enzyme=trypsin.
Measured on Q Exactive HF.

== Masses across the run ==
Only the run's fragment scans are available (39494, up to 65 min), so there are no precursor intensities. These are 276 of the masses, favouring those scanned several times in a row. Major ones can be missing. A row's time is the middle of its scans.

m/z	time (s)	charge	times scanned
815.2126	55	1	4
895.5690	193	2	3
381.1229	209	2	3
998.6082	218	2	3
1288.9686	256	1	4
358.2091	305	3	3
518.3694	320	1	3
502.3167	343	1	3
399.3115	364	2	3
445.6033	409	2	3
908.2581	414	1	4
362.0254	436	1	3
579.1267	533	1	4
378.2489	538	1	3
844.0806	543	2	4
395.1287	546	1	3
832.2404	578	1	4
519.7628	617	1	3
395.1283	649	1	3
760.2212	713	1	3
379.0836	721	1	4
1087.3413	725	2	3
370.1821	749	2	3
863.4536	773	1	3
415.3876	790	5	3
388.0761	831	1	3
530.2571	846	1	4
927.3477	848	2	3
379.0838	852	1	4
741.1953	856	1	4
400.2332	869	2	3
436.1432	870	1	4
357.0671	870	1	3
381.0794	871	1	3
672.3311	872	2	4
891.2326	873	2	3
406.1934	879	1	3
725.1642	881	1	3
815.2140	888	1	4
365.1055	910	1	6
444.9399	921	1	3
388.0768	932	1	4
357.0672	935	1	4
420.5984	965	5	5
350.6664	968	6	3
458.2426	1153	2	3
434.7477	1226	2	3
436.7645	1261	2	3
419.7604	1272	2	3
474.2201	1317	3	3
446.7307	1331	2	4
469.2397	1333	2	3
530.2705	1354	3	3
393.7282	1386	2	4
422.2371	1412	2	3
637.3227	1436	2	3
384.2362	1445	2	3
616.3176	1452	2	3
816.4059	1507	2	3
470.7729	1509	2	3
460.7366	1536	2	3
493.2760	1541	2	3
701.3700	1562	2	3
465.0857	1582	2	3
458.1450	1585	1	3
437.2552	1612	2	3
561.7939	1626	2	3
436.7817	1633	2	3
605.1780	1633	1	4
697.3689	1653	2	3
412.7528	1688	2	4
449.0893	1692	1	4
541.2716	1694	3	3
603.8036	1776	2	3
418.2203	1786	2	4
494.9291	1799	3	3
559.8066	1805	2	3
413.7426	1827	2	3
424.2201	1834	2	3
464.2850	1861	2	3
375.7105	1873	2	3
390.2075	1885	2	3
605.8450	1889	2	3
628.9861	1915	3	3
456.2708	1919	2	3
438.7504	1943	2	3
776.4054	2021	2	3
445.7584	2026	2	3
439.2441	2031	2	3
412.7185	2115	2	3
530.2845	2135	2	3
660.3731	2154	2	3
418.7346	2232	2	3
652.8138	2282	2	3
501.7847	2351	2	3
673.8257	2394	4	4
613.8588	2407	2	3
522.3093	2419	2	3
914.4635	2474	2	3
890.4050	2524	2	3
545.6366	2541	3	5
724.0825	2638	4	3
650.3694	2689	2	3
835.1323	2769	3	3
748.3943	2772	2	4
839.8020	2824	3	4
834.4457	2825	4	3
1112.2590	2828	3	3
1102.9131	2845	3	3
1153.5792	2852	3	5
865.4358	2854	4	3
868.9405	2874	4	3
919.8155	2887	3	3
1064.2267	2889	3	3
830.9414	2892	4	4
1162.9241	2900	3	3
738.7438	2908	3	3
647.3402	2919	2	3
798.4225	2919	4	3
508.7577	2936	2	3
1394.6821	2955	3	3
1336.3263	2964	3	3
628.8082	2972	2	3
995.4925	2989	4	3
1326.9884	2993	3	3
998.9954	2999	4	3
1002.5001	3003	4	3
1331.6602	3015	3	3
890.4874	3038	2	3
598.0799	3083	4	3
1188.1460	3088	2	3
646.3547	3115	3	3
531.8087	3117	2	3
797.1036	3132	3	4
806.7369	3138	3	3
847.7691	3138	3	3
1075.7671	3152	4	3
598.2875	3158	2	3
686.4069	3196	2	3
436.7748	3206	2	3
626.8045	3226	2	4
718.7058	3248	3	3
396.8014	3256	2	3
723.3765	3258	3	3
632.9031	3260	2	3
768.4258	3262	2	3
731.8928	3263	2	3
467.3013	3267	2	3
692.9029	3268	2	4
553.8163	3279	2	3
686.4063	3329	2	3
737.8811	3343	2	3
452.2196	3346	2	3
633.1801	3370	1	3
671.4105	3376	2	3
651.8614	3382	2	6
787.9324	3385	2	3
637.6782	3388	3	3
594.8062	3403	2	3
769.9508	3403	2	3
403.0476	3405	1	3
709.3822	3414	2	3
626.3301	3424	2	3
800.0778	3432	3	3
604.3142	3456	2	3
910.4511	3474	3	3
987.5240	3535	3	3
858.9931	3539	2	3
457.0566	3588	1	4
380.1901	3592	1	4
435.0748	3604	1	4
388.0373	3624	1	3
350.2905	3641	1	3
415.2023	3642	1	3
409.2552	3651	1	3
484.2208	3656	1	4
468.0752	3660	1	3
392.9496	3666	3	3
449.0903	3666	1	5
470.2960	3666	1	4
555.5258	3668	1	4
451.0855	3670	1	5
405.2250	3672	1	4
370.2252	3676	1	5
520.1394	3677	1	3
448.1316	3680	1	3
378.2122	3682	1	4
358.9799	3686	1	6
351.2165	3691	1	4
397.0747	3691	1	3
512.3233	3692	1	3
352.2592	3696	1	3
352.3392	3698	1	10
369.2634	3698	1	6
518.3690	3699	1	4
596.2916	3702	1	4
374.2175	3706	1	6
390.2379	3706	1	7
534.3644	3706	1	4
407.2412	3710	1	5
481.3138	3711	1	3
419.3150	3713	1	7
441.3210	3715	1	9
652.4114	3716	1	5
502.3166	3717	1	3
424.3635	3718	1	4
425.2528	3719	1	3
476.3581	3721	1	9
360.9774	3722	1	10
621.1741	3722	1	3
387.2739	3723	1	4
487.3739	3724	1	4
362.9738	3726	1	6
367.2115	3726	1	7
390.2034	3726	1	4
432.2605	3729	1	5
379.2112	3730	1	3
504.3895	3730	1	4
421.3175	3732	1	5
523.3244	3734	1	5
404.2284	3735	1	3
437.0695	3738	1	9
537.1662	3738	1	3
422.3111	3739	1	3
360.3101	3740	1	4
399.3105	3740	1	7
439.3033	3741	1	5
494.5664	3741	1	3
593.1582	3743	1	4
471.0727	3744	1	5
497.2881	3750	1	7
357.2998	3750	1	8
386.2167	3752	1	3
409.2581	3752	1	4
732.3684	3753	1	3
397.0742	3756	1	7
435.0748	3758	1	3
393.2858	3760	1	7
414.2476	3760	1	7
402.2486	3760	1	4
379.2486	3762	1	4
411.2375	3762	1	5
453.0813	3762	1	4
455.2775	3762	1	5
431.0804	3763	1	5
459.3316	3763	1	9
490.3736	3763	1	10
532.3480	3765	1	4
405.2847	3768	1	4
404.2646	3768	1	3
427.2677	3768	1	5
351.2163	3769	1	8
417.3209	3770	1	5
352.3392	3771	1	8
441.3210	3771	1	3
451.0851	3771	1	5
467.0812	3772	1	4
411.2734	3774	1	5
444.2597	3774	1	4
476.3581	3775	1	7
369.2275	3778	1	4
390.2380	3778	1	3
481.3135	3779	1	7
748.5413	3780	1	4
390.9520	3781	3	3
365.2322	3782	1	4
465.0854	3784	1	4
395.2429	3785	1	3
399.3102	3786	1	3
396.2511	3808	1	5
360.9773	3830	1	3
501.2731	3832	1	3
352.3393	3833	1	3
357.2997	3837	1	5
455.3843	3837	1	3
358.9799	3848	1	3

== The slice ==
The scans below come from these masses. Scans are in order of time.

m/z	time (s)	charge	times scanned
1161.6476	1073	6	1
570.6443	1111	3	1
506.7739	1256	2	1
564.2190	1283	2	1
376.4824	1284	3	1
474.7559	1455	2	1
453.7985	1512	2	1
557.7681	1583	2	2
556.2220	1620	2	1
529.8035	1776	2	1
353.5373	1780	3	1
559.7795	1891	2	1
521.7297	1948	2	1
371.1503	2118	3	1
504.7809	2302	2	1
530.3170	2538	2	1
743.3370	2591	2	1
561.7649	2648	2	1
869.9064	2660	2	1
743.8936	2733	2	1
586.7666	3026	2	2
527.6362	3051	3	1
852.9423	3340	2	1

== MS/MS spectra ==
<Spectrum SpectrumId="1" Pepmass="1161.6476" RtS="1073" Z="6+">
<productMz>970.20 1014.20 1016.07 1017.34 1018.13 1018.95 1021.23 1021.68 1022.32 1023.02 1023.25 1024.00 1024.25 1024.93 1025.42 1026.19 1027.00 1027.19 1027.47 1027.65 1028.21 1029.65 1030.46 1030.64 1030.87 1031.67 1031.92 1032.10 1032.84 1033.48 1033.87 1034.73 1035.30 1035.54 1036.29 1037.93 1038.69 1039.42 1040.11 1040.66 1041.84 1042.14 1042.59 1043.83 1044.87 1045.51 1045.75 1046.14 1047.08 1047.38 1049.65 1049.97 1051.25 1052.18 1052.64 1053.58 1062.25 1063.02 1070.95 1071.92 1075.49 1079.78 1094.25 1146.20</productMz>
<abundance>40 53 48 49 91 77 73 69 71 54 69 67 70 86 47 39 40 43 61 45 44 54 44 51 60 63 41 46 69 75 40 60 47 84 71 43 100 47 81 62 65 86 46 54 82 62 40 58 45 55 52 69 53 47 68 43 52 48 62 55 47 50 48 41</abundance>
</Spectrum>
Annotated peaks: no assignments
Top candidate: no peptide assigned

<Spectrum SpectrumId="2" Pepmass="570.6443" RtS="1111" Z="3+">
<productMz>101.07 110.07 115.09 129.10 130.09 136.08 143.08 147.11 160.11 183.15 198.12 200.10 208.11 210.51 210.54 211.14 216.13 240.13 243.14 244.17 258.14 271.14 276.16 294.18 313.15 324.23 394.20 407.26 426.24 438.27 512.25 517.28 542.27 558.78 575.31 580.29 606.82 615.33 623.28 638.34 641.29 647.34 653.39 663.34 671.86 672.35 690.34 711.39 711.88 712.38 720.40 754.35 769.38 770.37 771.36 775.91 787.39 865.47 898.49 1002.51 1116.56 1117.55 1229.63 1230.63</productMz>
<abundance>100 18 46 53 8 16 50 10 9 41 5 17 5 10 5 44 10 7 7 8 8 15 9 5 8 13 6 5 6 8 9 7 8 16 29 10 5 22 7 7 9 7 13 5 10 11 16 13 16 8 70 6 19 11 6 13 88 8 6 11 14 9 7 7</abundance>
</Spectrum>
Annotated peaks: y1 +K = 147.11, y2 +E = 276.16, y5 +GNK = 575.31, y6 +N[+0.9840] = 690.34, y7 +P = 787.39, y7²⁺ = 394.20, y9 +SK = 1002.51, y10 +N = 1116.56, y10²⁺ = 558.78, y11²⁺ +L = 615.33, y12²⁺ +L = 671.86, y13²⁺ +P = 720.40, b2 +AA = 143.08, b3 +Q = 271.14, y1-H2O = 129.10, y1-NH3 = 130.09, y2-H2O = 258.14, y7-H2O = 769.38, y11-NH3²⁺ = 606.82, y13-H2O²⁺ = 711.39, y13-NH3²⁺ = 711.88, y14-NH3²⁺ = 775.91, a2 = 115.09, a3 = 243.14, int(PL-CO) = 183.15, int(SK-H2O) = 198.12, int(AQ) = 200.10, int(PL) = 211.14, int(SK) = 216.13, int(PLL) = 324.23, int(PLLN) = 438.27, int(PN[+0.9840]GNK) = 512.25, int(PN[+0.9840]GNKE) = 641.29, int(PLLNSK) = 653.39, immonium Q = 101.07
Top candidate: AAQPLLNSKPN[+0.9840]GNKEK (98%)

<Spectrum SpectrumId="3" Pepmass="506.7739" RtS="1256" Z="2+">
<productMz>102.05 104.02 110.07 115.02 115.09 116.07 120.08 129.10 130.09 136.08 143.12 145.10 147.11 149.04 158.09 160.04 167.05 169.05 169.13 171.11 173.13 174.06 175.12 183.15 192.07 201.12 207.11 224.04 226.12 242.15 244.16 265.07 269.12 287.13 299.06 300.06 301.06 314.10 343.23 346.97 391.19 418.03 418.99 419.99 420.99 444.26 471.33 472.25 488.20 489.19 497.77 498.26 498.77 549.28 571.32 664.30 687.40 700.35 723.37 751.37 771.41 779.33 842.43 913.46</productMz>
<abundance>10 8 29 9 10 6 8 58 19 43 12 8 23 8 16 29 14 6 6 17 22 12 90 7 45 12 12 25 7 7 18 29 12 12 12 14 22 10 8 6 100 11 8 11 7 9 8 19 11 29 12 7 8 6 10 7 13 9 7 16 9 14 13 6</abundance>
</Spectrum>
Annotated peaks: y1 +R = 175.12, y4 +PAE = 472.25, y5 +V = 571.32, y8 +AAE = 842.43, b2 +VA = 171.11, b3 +A = 242.15, y1-NH3 = 158.09, y2-NH3 = 287.13, a2 = 143.12, prec-H2O²⁺ = 497.77, prec-NH3²⁺ = 498.26, immonium E = 102.05, prec-NH3²⁺ iso1 = 498.77
Top candidate: VAAAEVPAER (99%)

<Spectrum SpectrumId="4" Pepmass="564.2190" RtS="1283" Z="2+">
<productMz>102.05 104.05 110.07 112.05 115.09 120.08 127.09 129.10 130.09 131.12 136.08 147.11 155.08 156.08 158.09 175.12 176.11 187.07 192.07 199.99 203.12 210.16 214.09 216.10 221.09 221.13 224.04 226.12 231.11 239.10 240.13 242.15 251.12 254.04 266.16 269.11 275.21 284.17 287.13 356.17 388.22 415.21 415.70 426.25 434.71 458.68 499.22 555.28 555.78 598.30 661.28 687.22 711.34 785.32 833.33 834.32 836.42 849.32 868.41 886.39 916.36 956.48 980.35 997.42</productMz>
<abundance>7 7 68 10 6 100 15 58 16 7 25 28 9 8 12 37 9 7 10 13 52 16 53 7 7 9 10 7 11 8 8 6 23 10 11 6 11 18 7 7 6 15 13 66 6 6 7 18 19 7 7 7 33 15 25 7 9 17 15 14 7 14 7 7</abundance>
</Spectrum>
Annotated peaks: y1 +K = 147.11, y2 +H = 284.17, y3 +M = 415.21, y5 +MD = 661.28, y7 +GD = 833.33, y8 +M[+15.9949] = 980.35, y1-H2O = 129.10, y1-NH3 = 130.09, y2-H2O = 266.16, y8-CH4SO = 916.36, b2-CH4SO = 231.11, immonium M = 104.05, immonium H = 110.07, immonium F = 120.08
Top candidate: FM[+15.9949]GDMDMHK (90%) / FMGDM[+15.9949]DMHK (5%)
Too few site-determining ions to place the modification firmly.

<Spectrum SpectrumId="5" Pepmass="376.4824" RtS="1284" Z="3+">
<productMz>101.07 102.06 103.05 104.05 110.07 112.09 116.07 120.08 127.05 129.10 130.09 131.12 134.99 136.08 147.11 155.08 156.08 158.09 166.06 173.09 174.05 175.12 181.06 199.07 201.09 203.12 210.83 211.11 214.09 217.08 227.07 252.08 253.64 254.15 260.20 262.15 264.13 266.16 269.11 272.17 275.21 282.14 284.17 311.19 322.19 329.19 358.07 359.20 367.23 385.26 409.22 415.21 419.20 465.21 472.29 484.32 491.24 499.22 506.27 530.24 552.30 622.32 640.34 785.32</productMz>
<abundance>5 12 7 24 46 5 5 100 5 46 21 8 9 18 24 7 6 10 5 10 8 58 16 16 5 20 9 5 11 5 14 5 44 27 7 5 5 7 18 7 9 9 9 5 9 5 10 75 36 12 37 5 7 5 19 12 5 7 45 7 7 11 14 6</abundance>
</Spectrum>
Same neutral mass as scan 4, at another charge and at about the same time. A modification may sit on another residue here, which would move the fragments between the two sites. Recurring here: scan 4's y1, y2 and y3.
Annotated peaks: y1 +K = 147.11, y2 +H = 284.17, y3 +M = 415.21, y4 +D = 530.24, y1-H2O = 129.10, y1-NH3 = 130.09, y2-H2O = 266.16, immonium M = 104.05, immonium H = 110.07, immonium F = 120.08
Top candidate: FMGDM[+15.9949]DMHK (75%) / FM[+15.9949]GDMDMHK (20%)
Too few site-determining ions to place the modification firmly.

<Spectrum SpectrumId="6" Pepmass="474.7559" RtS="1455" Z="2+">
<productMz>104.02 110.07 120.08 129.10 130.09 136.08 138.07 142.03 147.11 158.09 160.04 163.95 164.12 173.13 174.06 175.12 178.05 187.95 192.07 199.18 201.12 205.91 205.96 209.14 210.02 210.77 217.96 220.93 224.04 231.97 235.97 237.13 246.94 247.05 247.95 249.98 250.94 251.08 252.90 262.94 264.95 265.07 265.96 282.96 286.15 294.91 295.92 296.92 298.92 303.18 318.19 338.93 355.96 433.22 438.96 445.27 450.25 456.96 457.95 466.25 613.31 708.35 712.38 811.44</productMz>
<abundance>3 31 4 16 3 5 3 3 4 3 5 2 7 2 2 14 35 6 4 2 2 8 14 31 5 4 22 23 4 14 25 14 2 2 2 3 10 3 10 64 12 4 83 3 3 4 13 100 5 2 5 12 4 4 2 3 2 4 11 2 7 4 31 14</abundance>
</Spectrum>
Annotated peaks: y1 +R = 175.12, y3 +GA = 303.18, y4 +F = 450.25, y5 +Y = 613.31, y6 +V = 712.38, y7 +V = 811.44, b2 +HV = 237.13, y1-NH3 = 158.09, y3-NH3 = 286.15, y4-NH3 = 433.22, b3-H2O = 318.19, a2 = 209.14, immonium H = 110.07, immonium F = 120.08, immonium Y = 136.08
Top candidate: HVVYFGAR (99%)

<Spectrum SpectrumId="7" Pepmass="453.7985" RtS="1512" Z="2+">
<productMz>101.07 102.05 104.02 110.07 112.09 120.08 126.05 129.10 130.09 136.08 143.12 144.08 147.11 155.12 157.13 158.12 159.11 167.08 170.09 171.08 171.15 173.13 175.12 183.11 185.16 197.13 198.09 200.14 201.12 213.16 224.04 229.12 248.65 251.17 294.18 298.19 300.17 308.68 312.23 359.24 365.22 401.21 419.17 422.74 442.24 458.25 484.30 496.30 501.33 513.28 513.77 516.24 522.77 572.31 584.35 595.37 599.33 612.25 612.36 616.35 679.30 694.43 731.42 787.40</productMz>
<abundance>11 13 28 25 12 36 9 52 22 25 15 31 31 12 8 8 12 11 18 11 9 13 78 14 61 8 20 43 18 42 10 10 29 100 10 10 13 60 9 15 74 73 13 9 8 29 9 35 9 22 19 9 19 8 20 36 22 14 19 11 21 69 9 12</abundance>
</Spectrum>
Annotated peaks: y1 +R = 175.12, y3 +AL = 359.24, y4 +H = 496.30, y4²⁺ = 248.65, y5 +V = 595.37, y5²⁺ = 298.19, y6 +V = 694.43, b2 +VI = 213.16, b3 +V = 312.23, a2 = 185.16, immonium H = 110.07, immonium R-NH3 = 112.09
Top candidate: VIVVHALR (99%)

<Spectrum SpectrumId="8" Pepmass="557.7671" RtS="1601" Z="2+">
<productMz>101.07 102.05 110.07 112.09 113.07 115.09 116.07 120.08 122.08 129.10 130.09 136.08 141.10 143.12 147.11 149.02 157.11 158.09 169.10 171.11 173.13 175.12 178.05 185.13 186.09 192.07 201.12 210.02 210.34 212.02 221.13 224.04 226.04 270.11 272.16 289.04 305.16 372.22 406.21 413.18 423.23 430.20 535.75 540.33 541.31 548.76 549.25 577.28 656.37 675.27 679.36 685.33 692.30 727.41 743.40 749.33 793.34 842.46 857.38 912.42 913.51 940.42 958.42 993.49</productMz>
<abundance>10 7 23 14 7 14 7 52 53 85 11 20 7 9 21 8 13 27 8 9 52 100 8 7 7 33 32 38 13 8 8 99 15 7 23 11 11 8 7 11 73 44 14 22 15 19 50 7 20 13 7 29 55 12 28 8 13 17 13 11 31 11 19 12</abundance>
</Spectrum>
Annotated peaks: y1 +R = 175.12, y3 +TF = 423.23, y5 +FD = 685.33, y7 +GD = 857.38, y8 +T = 958.42, b4 = 430.20, b5 +F = 577.28, b6 +D = 692.30, b7 +T = 793.34, b8 +F = 940.42, y1-H2O = 157.11, y1-NH3 = 158.09, y2-NH3 = 305.16, y3-NH3 = 406.21, b4-NH3 = 413.18, b6-NH3 = 675.27, a8 = 912.42, prec-H2O²⁺ = 548.76, prec-NH3²⁺ = 549.25, immonium R-NH3 = 112.09, immonium F = 120.08
Top candidate: RTGDFDTFR (99%)

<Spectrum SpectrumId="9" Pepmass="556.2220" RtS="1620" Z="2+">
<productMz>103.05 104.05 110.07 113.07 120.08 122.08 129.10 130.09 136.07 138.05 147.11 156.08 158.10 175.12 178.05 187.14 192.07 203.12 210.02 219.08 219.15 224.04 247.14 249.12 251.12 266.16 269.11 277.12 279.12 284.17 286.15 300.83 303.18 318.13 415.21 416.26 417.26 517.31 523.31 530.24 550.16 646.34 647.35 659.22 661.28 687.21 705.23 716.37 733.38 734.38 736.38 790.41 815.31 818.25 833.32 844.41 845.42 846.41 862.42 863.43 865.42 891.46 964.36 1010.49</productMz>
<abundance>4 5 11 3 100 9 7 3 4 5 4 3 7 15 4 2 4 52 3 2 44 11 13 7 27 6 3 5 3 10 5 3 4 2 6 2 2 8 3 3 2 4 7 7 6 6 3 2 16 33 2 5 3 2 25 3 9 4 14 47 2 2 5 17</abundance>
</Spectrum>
Compared with scan 4, this peptide measures about 15.99 Da lighter. Recurring here: scan 4's y1, y2, y3, y5 and y7. Moved by the same mass: that scan's y8 to 964.36.
Annotated peaks: y1 +K = 147.11, y2 +H = 284.17, y3 +M = 415.21, y4 +D = 530.24, y5 +M = 661.28, y7 +GD = 833.32, y8 +M = 964.36, b2 +FM = 279.12, y1-H2O = 129.10, y1-NH3 = 130.09, y2-H2O = 266.16, y7-H2O = 815.31, b3-H2O = 318.13, a2 = 251.12, immonium M = 104.05, immonium H = 110.07, immonium F = 120.08
Top candidate: FMGDMDMHK (99%)

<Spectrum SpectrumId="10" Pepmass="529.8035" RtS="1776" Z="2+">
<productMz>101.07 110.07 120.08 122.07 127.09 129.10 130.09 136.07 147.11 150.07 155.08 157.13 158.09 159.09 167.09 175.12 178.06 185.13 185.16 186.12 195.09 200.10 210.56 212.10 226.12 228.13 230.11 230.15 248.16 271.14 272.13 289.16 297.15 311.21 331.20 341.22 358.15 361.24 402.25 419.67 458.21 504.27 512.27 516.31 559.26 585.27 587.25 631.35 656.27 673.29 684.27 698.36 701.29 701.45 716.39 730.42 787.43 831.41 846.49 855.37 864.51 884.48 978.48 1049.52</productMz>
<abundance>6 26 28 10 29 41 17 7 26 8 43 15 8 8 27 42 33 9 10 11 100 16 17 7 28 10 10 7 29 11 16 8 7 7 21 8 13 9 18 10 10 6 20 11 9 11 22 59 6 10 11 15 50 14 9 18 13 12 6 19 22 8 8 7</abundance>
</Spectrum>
Annotated peaks: y1 +K = 147.11, y2 +T = 248.16, y3 +L = 361.24, y7 = 701.45, y8 +Y = 864.51, b2 +GH = 195.09, b3 +Y = 358.15, b6 +GVA = 585.27, b7 +L = 698.36, y1-H2O = 129.10, y1-NH3 = 130.09, y2-H2O = 230.15, y8-H2O = 846.49, a2 = 167.09, int(GVA) = 228.13, int(GVAL) = 341.22, immonium H = 110.07, immonium Y = 136.07
Top candidate: GHYGVALLTK (99%)
Looks chimeric with: GPAIAQAFDAEGKPSK (3+), giving b2 = 155.08, b3 = 226.12, y3 = 331.20, y5 = 516.31, y7 = 716.39, y8 = 831.41, y10 = 1049.52

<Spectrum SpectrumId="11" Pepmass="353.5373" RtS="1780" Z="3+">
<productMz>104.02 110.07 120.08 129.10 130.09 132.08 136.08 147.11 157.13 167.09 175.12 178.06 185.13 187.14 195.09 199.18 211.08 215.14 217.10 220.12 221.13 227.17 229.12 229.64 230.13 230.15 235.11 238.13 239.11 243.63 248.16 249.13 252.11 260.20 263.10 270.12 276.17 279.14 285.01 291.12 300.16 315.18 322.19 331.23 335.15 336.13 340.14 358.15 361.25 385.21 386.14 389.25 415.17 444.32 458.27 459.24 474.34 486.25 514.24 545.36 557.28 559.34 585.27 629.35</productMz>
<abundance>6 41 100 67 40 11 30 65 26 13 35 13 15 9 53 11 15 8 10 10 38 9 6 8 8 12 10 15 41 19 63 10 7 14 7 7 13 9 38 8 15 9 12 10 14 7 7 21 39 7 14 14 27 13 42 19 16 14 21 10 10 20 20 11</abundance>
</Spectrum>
The same neutral mass as scan 10, in a different charge state and at about the same time. Recurring here: that scan's b2, b3, b6, y1, y2 and y3.
Annotated peaks: y1 +K = 147.11, y2 +T = 248.16, y3 +L = 361.25, y5 +AL = 545.36, b2 +GH = 195.09, b3 +Y = 358.15, b4 +G = 415.17, b5 +V = 514.24, b6 +A = 585.27, y1-H2O = 129.10, y1-NH3 = 130.09, y2-H2O = 230.15, b3-H2O = 340.14, a2 = 167.09, a6 = 557.28, immonium H = 110.07, immonium Y = 136.08
Top candidate: GHYGVALLTK (99%)

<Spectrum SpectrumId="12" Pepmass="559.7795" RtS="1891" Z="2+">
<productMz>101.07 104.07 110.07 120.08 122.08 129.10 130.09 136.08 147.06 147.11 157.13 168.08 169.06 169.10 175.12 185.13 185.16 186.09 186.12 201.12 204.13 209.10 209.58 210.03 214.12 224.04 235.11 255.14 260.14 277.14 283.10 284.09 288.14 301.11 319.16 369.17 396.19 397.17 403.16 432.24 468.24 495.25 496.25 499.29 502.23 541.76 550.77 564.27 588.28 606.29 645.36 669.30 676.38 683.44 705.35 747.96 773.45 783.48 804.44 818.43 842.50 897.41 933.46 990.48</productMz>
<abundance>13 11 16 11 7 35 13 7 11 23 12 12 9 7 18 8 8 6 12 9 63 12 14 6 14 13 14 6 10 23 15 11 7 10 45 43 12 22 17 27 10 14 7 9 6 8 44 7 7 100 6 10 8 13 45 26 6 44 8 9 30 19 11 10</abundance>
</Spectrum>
Annotated peaks: y1 +K = 147.11, y2 +G = 204.13, y3 +D = 319.16, y4 +L = 432.24, y5 +C[+71.0371] = 606.29, y6 +V = 705.35, y7 +L = 818.43, y8 +D = 933.46, y9 +G = 990.48, b2 +QG = 186.09, b3 +D = 301.11, y1-H2O = 129.10, y1-NH3 = 130.09, y2-H2O = 186.12, y5-H2O = 588.28, b2-H2O = 168.08, b2-NH3 = 169.06, b3-H2O = 283.10, b3-NH3 = 284.09, b4-H2O = 396.19, b4-NH3 = 397.17, b5-H2O = 495.25, b5-NH3 = 496.25, b6-H2O = 669.30, b8-H2O = 897.41, a1 = 101.07, prec-H2O²⁺ = 550.77, int(C[+71.0371]L-CO) = 260.14, int(C[+71.0371]L) = 288.14, int(C[+71.0371]LD) = 403.16, int(DLVC[+71.0371]) = 502.23
Top candidate: QGDLVC[+71.0371]LDGK (90%)

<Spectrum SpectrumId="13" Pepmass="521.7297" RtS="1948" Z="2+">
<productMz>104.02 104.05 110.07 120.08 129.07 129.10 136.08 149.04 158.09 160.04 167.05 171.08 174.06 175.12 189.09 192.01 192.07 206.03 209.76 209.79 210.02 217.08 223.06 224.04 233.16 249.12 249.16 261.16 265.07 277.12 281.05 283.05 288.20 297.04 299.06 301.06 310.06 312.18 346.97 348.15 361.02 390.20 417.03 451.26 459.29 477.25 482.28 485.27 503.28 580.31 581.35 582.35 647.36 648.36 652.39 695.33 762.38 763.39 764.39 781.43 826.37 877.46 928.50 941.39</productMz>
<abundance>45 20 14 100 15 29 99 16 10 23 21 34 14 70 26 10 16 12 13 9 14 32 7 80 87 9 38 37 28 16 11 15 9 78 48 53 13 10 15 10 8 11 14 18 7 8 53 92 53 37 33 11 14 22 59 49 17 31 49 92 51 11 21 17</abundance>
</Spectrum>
Annotated peaks: y1 +R = 175.12, y2 +I = 288.20, y3 +Y = 451.26, y4 +E = 580.31, y5 +D = 695.33, y6 +M = 826.37, y7 +D = 941.39, b2 +TD = 217.08, y1-NH3 = 158.09, a2 = 189.09, immonium M = 104.05, immonium Y = 136.08
Top candidate: TDMDEYIR (99%)
Looks chimeric with: LFEAVGLHR (2+), giving b2 = 261.16, y2 = 312.18, b3 = 390.20, y4 = 482.28, y5 = 581.35, y6 = 652.39, y7 = 781.43, y8 = 928.50

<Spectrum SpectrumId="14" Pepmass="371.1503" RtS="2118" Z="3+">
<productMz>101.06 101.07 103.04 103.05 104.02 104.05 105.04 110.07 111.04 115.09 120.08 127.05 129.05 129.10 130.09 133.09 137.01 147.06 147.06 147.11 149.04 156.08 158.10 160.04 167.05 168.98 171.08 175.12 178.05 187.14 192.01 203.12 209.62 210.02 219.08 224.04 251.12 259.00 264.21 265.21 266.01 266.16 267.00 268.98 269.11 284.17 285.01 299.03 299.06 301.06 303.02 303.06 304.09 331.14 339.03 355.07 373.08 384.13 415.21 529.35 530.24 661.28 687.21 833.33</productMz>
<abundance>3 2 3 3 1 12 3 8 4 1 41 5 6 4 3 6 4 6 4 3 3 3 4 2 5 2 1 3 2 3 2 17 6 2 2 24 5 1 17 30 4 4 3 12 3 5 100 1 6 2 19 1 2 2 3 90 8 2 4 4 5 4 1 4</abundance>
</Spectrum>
The same neutral mass as scan 9, at another charge, but 8 min later. The peaks in common include scan 9's y1, y2, y3, y4, y5 and y7.
Annotated peaks: y1 +K = 147.11, y2 +H = 284.17, y3 +M = 415.21, y4 +D = 530.24, y5 +M = 661.28, y5²⁺ = 331.14, y7 +GD = 833.33, y1-H2O = 129.10, y1-NH3 = 130.09, y2-H2O = 266.16, a2 = 251.12, immonium M = 104.05, immonium H = 110.07, immonium F = 120.08
Top candidate: FMGDMDMHK (99%)

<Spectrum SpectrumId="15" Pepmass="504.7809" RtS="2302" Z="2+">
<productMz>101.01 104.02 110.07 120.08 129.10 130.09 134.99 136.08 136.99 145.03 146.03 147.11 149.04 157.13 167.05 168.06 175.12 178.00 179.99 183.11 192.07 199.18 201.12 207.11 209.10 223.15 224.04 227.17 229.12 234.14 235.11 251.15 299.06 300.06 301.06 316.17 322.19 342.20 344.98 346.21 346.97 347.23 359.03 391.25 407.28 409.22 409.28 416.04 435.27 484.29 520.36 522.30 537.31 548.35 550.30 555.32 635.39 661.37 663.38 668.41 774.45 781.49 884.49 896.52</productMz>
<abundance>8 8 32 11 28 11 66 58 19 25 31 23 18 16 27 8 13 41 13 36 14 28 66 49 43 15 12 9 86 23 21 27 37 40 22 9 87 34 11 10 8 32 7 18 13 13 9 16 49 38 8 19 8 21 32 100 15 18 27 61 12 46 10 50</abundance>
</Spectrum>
Annotated peaks: y1 +K = 147.11, y3 +AQ = 346.21, y6 +AML = 661.37, y7 +L = 774.45, b2 +AY = 235.11, y1-H2O = 129.10, y1-NH3 = 130.09, a2 = 207.11, immonium Y = 136.08
Top candidate: AYLAMLAQK (90%)

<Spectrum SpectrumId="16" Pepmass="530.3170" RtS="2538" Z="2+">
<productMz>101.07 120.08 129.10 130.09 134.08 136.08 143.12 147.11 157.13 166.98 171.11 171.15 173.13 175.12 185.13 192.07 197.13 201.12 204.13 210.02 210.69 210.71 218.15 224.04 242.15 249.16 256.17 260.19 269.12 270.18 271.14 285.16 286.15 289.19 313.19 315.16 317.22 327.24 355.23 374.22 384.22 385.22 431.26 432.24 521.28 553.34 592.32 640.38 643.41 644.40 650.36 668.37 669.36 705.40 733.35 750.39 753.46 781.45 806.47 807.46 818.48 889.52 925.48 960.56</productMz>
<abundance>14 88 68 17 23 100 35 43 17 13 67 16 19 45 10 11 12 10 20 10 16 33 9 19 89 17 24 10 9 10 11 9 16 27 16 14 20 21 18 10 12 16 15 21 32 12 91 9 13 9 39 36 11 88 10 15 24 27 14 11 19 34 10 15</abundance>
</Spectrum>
Annotated peaks: y1 +R = 175.12, y3 +AQ = 374.22, y4 +F = 521.28, y5 +A = 592.32, y6 +I = 705.40, y7 +L = 818.48, y8 +A = 889.52, y9 +A = 960.56, b2 +VA = 171.11, b3 +A = 242.15, b4 +L = 355.23, y2-NH3 = 286.15, a2 = 143.12, a4 = 327.24, int(AAL) = 256.17, immonium Q = 101.07, immonium F = 120.08
Top candidate: VAALIAFAQR (99%)

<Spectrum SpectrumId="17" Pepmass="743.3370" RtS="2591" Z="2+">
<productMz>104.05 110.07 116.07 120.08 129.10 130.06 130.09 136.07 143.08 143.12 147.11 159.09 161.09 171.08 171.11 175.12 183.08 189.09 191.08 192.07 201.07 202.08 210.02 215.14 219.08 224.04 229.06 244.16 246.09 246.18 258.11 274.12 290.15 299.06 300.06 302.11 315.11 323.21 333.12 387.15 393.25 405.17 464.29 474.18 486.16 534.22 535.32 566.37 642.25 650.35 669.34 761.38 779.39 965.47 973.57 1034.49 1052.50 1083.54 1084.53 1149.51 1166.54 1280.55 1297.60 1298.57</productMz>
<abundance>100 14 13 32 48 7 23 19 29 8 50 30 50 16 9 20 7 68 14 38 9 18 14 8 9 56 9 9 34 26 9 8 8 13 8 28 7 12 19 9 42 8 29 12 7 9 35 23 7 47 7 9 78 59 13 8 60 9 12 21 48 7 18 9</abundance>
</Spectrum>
Annotated peaks: y1 +K = 147.11, y2 +V = 246.18, y3 +F = 393.25, y4 +A = 464.29, y5 +A = 535.32, y6 +D = 650.35, y7 +E = 779.39, y8 +W = 965.47, y9 +S = 1052.50, y10 +N = 1166.54, b2 +TS = 189.09, y1-H2O = 129.10, y1-NH3 = 130.09, y7-H2O = 761.38, y9-H2O = 1034.49, y10-NH3 = 1149.51, y11-NH3 = 1280.55, b2-H2O = 171.08, b3-H2O = 302.11, a2 = 161.09, int(AA) = 143.08, int(SM-CO) = 191.08, int(SM-H2O) = 201.07, int(NS) = 202.08, int(SM) = 219.08, int(MN) = 246.09, int(DAA) = 258.11, int(SW) = 274.12, int(AAF) = 290.15, int(SMN-H2O) = 315.11, int(SMN) = 333.12, int(EDAA) = 387.15, int(DAAF) = 405.17, immonium M = 104.05, immonium F = 120.08, immonium W = 159.09
Top candidate: TSMNSWEDAAFVK (99%)

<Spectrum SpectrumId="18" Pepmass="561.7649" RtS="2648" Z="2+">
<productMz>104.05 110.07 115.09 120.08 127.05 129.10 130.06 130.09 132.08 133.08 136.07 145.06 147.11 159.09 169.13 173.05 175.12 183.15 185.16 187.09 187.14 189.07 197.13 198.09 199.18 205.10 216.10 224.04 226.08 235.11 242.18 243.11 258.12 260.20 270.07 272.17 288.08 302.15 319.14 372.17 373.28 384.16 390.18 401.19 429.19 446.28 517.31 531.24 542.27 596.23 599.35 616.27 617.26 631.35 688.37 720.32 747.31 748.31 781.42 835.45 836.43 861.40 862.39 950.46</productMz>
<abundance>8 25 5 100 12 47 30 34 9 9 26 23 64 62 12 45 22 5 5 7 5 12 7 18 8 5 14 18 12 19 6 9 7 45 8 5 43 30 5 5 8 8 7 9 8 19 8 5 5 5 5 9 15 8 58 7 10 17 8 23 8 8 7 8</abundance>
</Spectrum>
Annotated peaks: y1 +K = 147.11, y2 +L = 260.20, y3 +W = 446.28, y4 +A = 517.31, y5 +N = 631.35, y6 +G = 688.37, y7 +F = 835.45, b2 +DG = 173.05, b3 +D = 288.08, y1-H2O = 129.10, y1-NH3 = 130.09, y2-H2O = 242.18, b3-H2O = 270.07, a2 = 145.06, int(FG) = 205.10, int(GNA) = 243.11, int(AW) = 258.12, int(FGN) = 319.14, int(NAW) = 372.17, int(FGNA) = 390.18, int(GNAW) = 429.19, immonium F = 120.08, immonium W = 159.09
Top candidate: DGDFGNAWLK (99%)

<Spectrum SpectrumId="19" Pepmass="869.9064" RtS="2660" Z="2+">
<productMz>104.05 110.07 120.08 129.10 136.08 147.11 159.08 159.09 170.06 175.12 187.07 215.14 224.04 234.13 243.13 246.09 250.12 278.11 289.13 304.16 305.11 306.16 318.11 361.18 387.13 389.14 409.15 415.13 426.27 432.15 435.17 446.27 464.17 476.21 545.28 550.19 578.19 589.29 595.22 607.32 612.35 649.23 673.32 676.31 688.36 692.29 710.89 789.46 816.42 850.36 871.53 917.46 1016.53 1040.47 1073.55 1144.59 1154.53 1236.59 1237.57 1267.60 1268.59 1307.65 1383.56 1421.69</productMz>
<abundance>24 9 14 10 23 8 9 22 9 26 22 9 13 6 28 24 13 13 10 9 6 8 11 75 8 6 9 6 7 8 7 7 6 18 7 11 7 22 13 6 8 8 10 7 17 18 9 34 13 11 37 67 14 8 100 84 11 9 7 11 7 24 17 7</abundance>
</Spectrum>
Annotated peaks: y1 +R = 175.12, y2 +E = 304.16, y3 +G = 361.18, y4 +D = 476.21, y5 +L = 589.29, y6 +V = 688.36, y7 +Q = 816.42, y8 +T = 917.46, y9 +V = 1016.53, y10 +G = 1073.55, y11 +A = 1144.59, y12 +Y = 1307.65, y13 +N = 1421.69, b2 +GE = 187.07, b3 +M = 318.11, b4 +N = 432.15, b5 +Y = 595.22, b4-NH3 = 415.13, b5-NH3 = 578.19, b6-NH3 = 649.23, a2 = 159.08, int(MN) = 246.09, int(NY-CO) = 250.12, int(NY) = 278.11, int(MNY) = 409.15, immonium M = 104.05, immonium Y = 136.08
Top candidate: GEMNYAGVTQVLDGER (99%)

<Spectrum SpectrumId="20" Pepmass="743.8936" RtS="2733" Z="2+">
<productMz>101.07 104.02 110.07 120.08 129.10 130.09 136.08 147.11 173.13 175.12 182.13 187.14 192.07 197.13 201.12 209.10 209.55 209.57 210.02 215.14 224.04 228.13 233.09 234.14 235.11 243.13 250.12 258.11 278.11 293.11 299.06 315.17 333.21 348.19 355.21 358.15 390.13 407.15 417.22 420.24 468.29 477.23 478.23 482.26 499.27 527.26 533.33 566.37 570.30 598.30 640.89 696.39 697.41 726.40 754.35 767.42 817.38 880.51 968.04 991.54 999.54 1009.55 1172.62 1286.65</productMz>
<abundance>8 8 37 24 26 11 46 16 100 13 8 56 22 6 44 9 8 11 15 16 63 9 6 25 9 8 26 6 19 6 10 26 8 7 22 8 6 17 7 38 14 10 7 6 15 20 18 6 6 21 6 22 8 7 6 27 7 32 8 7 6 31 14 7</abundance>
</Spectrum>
Annotated peaks: y1 +K = 147.11, y2 +S = 234.14, y3 +V = 333.21, y4 +S = 420.24, y5 +I = 533.33, y6 +Y = 696.39, y7 +A = 767.42, y8 +L = 880.51, y9 +E = 1009.55, y10 +Y = 1172.62, y11 +N = 1286.65, b2 +SL = 201.12, b3 +N = 315.17, b4 +Y = 478.23, y1-H2O = 129.10, y1-NH3 = 130.09, y9-H2O = 991.54, a2 = 173.13, int(EL-CO) = 215.14, int(LN) = 228.13, int(AY) = 235.11, int(EL) = 243.13, int(NY-CO) = 250.12, int(NY) = 278.11, int(YE) = 293.11, int(LAY) = 348.19, int(NYE) = 407.15, int(YELA) = 477.23, immonium Y = 136.08
Top candidate: SLNYELAYISVSK (99%)

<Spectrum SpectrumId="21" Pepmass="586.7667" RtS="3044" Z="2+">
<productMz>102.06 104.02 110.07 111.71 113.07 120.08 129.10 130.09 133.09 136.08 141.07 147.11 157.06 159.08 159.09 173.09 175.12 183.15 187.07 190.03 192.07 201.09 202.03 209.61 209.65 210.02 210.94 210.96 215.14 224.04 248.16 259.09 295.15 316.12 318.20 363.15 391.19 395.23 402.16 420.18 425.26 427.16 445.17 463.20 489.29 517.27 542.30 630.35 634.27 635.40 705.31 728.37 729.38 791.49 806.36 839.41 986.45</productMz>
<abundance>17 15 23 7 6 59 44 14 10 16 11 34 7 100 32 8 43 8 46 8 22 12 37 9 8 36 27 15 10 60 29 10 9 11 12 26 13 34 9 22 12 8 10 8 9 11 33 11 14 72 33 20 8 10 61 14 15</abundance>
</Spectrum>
Annotated peaks: y1 +K = 147.11, y2 +T = 248.16, y3 +F = 395.23, y4 +F = 542.30, y5 +W = 728.37, b2 +DA = 187.07, b3 +E = 316.12, y1-H2O = 129.10, y1-NH3 = 130.09, y6-H2O = 839.41, a2 = 159.08, int(EEW-H2O) = 427.16, int(EEW) = 445.17, int(EWF) = 463.20, immonium E = 102.06, immonium F = 120.08, immonium W = 159.09
Top candidate: DAEEWFFTK (99%)

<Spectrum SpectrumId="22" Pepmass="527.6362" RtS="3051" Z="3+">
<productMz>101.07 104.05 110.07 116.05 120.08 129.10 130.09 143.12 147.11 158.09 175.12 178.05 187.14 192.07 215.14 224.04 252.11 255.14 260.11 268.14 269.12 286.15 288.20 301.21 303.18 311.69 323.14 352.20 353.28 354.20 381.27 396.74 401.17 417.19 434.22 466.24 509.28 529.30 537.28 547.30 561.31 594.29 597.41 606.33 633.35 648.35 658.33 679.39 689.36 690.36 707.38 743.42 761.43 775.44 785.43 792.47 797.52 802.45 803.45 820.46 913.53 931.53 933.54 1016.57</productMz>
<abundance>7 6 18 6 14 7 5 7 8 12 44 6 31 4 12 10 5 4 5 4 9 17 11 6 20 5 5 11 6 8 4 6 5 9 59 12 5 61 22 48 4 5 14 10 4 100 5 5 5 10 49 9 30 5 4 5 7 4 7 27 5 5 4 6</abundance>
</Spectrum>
Annotated peaks: y1 +R = 175.12, y2 +Q = 303.18, y3 +M = 434.22, y4 +L = 547.30, y5 +T = 648.35, y6 +L = 761.43, y8 +GL = 931.53, b2 +TL = 215.14, b3 +H = 352.20, b4 +N = 466.24, b5 +A = 537.28, b7 +LG = 707.38, b8 +L = 820.46, y1-NH3 = 158.09, y2-NH3 = 286.15, y3-NH3 = 417.19, y6-H2O = 743.42, y8-H2O = 913.53, b7-H2O = 689.36, b8-H2O = 802.45, a2 = 187.14, a5 = 509.28, a7 = 679.39, a8 = 792.47, int(HN) = 252.11, int(MQ) = 260.11, int(HNA) = 323.14, immonium Q = 101.07, immonium M = 104.05, immonium H = 110.07
Top candidate: TLHNALGLLTLMQR (99%)

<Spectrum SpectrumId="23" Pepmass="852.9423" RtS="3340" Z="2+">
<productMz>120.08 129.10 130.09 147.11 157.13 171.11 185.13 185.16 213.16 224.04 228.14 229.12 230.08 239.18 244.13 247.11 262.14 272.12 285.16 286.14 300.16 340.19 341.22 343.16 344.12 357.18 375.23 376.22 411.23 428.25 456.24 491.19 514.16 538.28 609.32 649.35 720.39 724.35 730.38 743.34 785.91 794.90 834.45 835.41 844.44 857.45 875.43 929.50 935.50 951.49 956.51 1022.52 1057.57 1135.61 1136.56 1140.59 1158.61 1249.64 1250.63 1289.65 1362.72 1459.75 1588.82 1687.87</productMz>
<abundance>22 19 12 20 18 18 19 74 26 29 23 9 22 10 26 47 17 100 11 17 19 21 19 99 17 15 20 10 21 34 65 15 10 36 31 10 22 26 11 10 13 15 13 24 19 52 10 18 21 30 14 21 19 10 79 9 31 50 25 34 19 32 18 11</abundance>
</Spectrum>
Annotated peaks: y1 +K = 147.11, y2 +D = 262.14, y3 +L = 375.23, y4 +Y = 538.28, y5 +A = 609.32, y6 +D = 724.35, y8 +VQ = 951.49, y9 +A = 1022.52, y10 +N = 1136.56, y11 +I = 1249.64, y12 +L = 1362.72, b3 +DGV = 272.12, b4 +A = 343.16, b5 +L = 456.24, y1-H2O = 129.10, y1-NH3 = 130.09, a3 = 244.13, a5 = 428.25, int(AL-CO) = 157.13, int(VA) = 171.11, int(AL) = 185.13, int(IN) = 228.14, int(LD) = 229.12, int(NAV) = 285.16, int(LIN) = 341.22
Top candidate: DGVALINAVQDAYLDK (99%)

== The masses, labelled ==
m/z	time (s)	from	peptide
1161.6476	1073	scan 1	unknown
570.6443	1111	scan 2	AAQPLLNSKPN[+0.9840]GNKEK
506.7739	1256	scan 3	VAAAEVPAER
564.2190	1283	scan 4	FM[+15.9949]GDMDMHK (site uncertain)
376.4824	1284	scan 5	FMGDM[+15.9949]DMHK (site uncertain)
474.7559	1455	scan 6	HVVYFGAR
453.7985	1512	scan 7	VIVVHALR
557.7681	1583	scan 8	RTGDFDTFR
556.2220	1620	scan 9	FMGDMDMHK
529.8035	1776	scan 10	GHYGVALLTK
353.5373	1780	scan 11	GHYGVALLTK
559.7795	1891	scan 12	QGDLVC[+71.0371]LDGK
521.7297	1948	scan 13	TDMDEYIR
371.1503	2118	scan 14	FMGDMDMHK
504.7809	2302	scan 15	AYLAMLAQK
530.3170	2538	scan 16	VAALIAFAQR
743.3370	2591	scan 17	TSMNSWEDAAFVK
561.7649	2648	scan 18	DGDFGNAWLK
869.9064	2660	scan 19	GEMNYAGVTQVLDGER
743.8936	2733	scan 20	SLNYELAYISVSK
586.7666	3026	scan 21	DAEEWFFTK
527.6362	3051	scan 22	TLHNALGLLTLMQR
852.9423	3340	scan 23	DGVALINAVQDAYLDK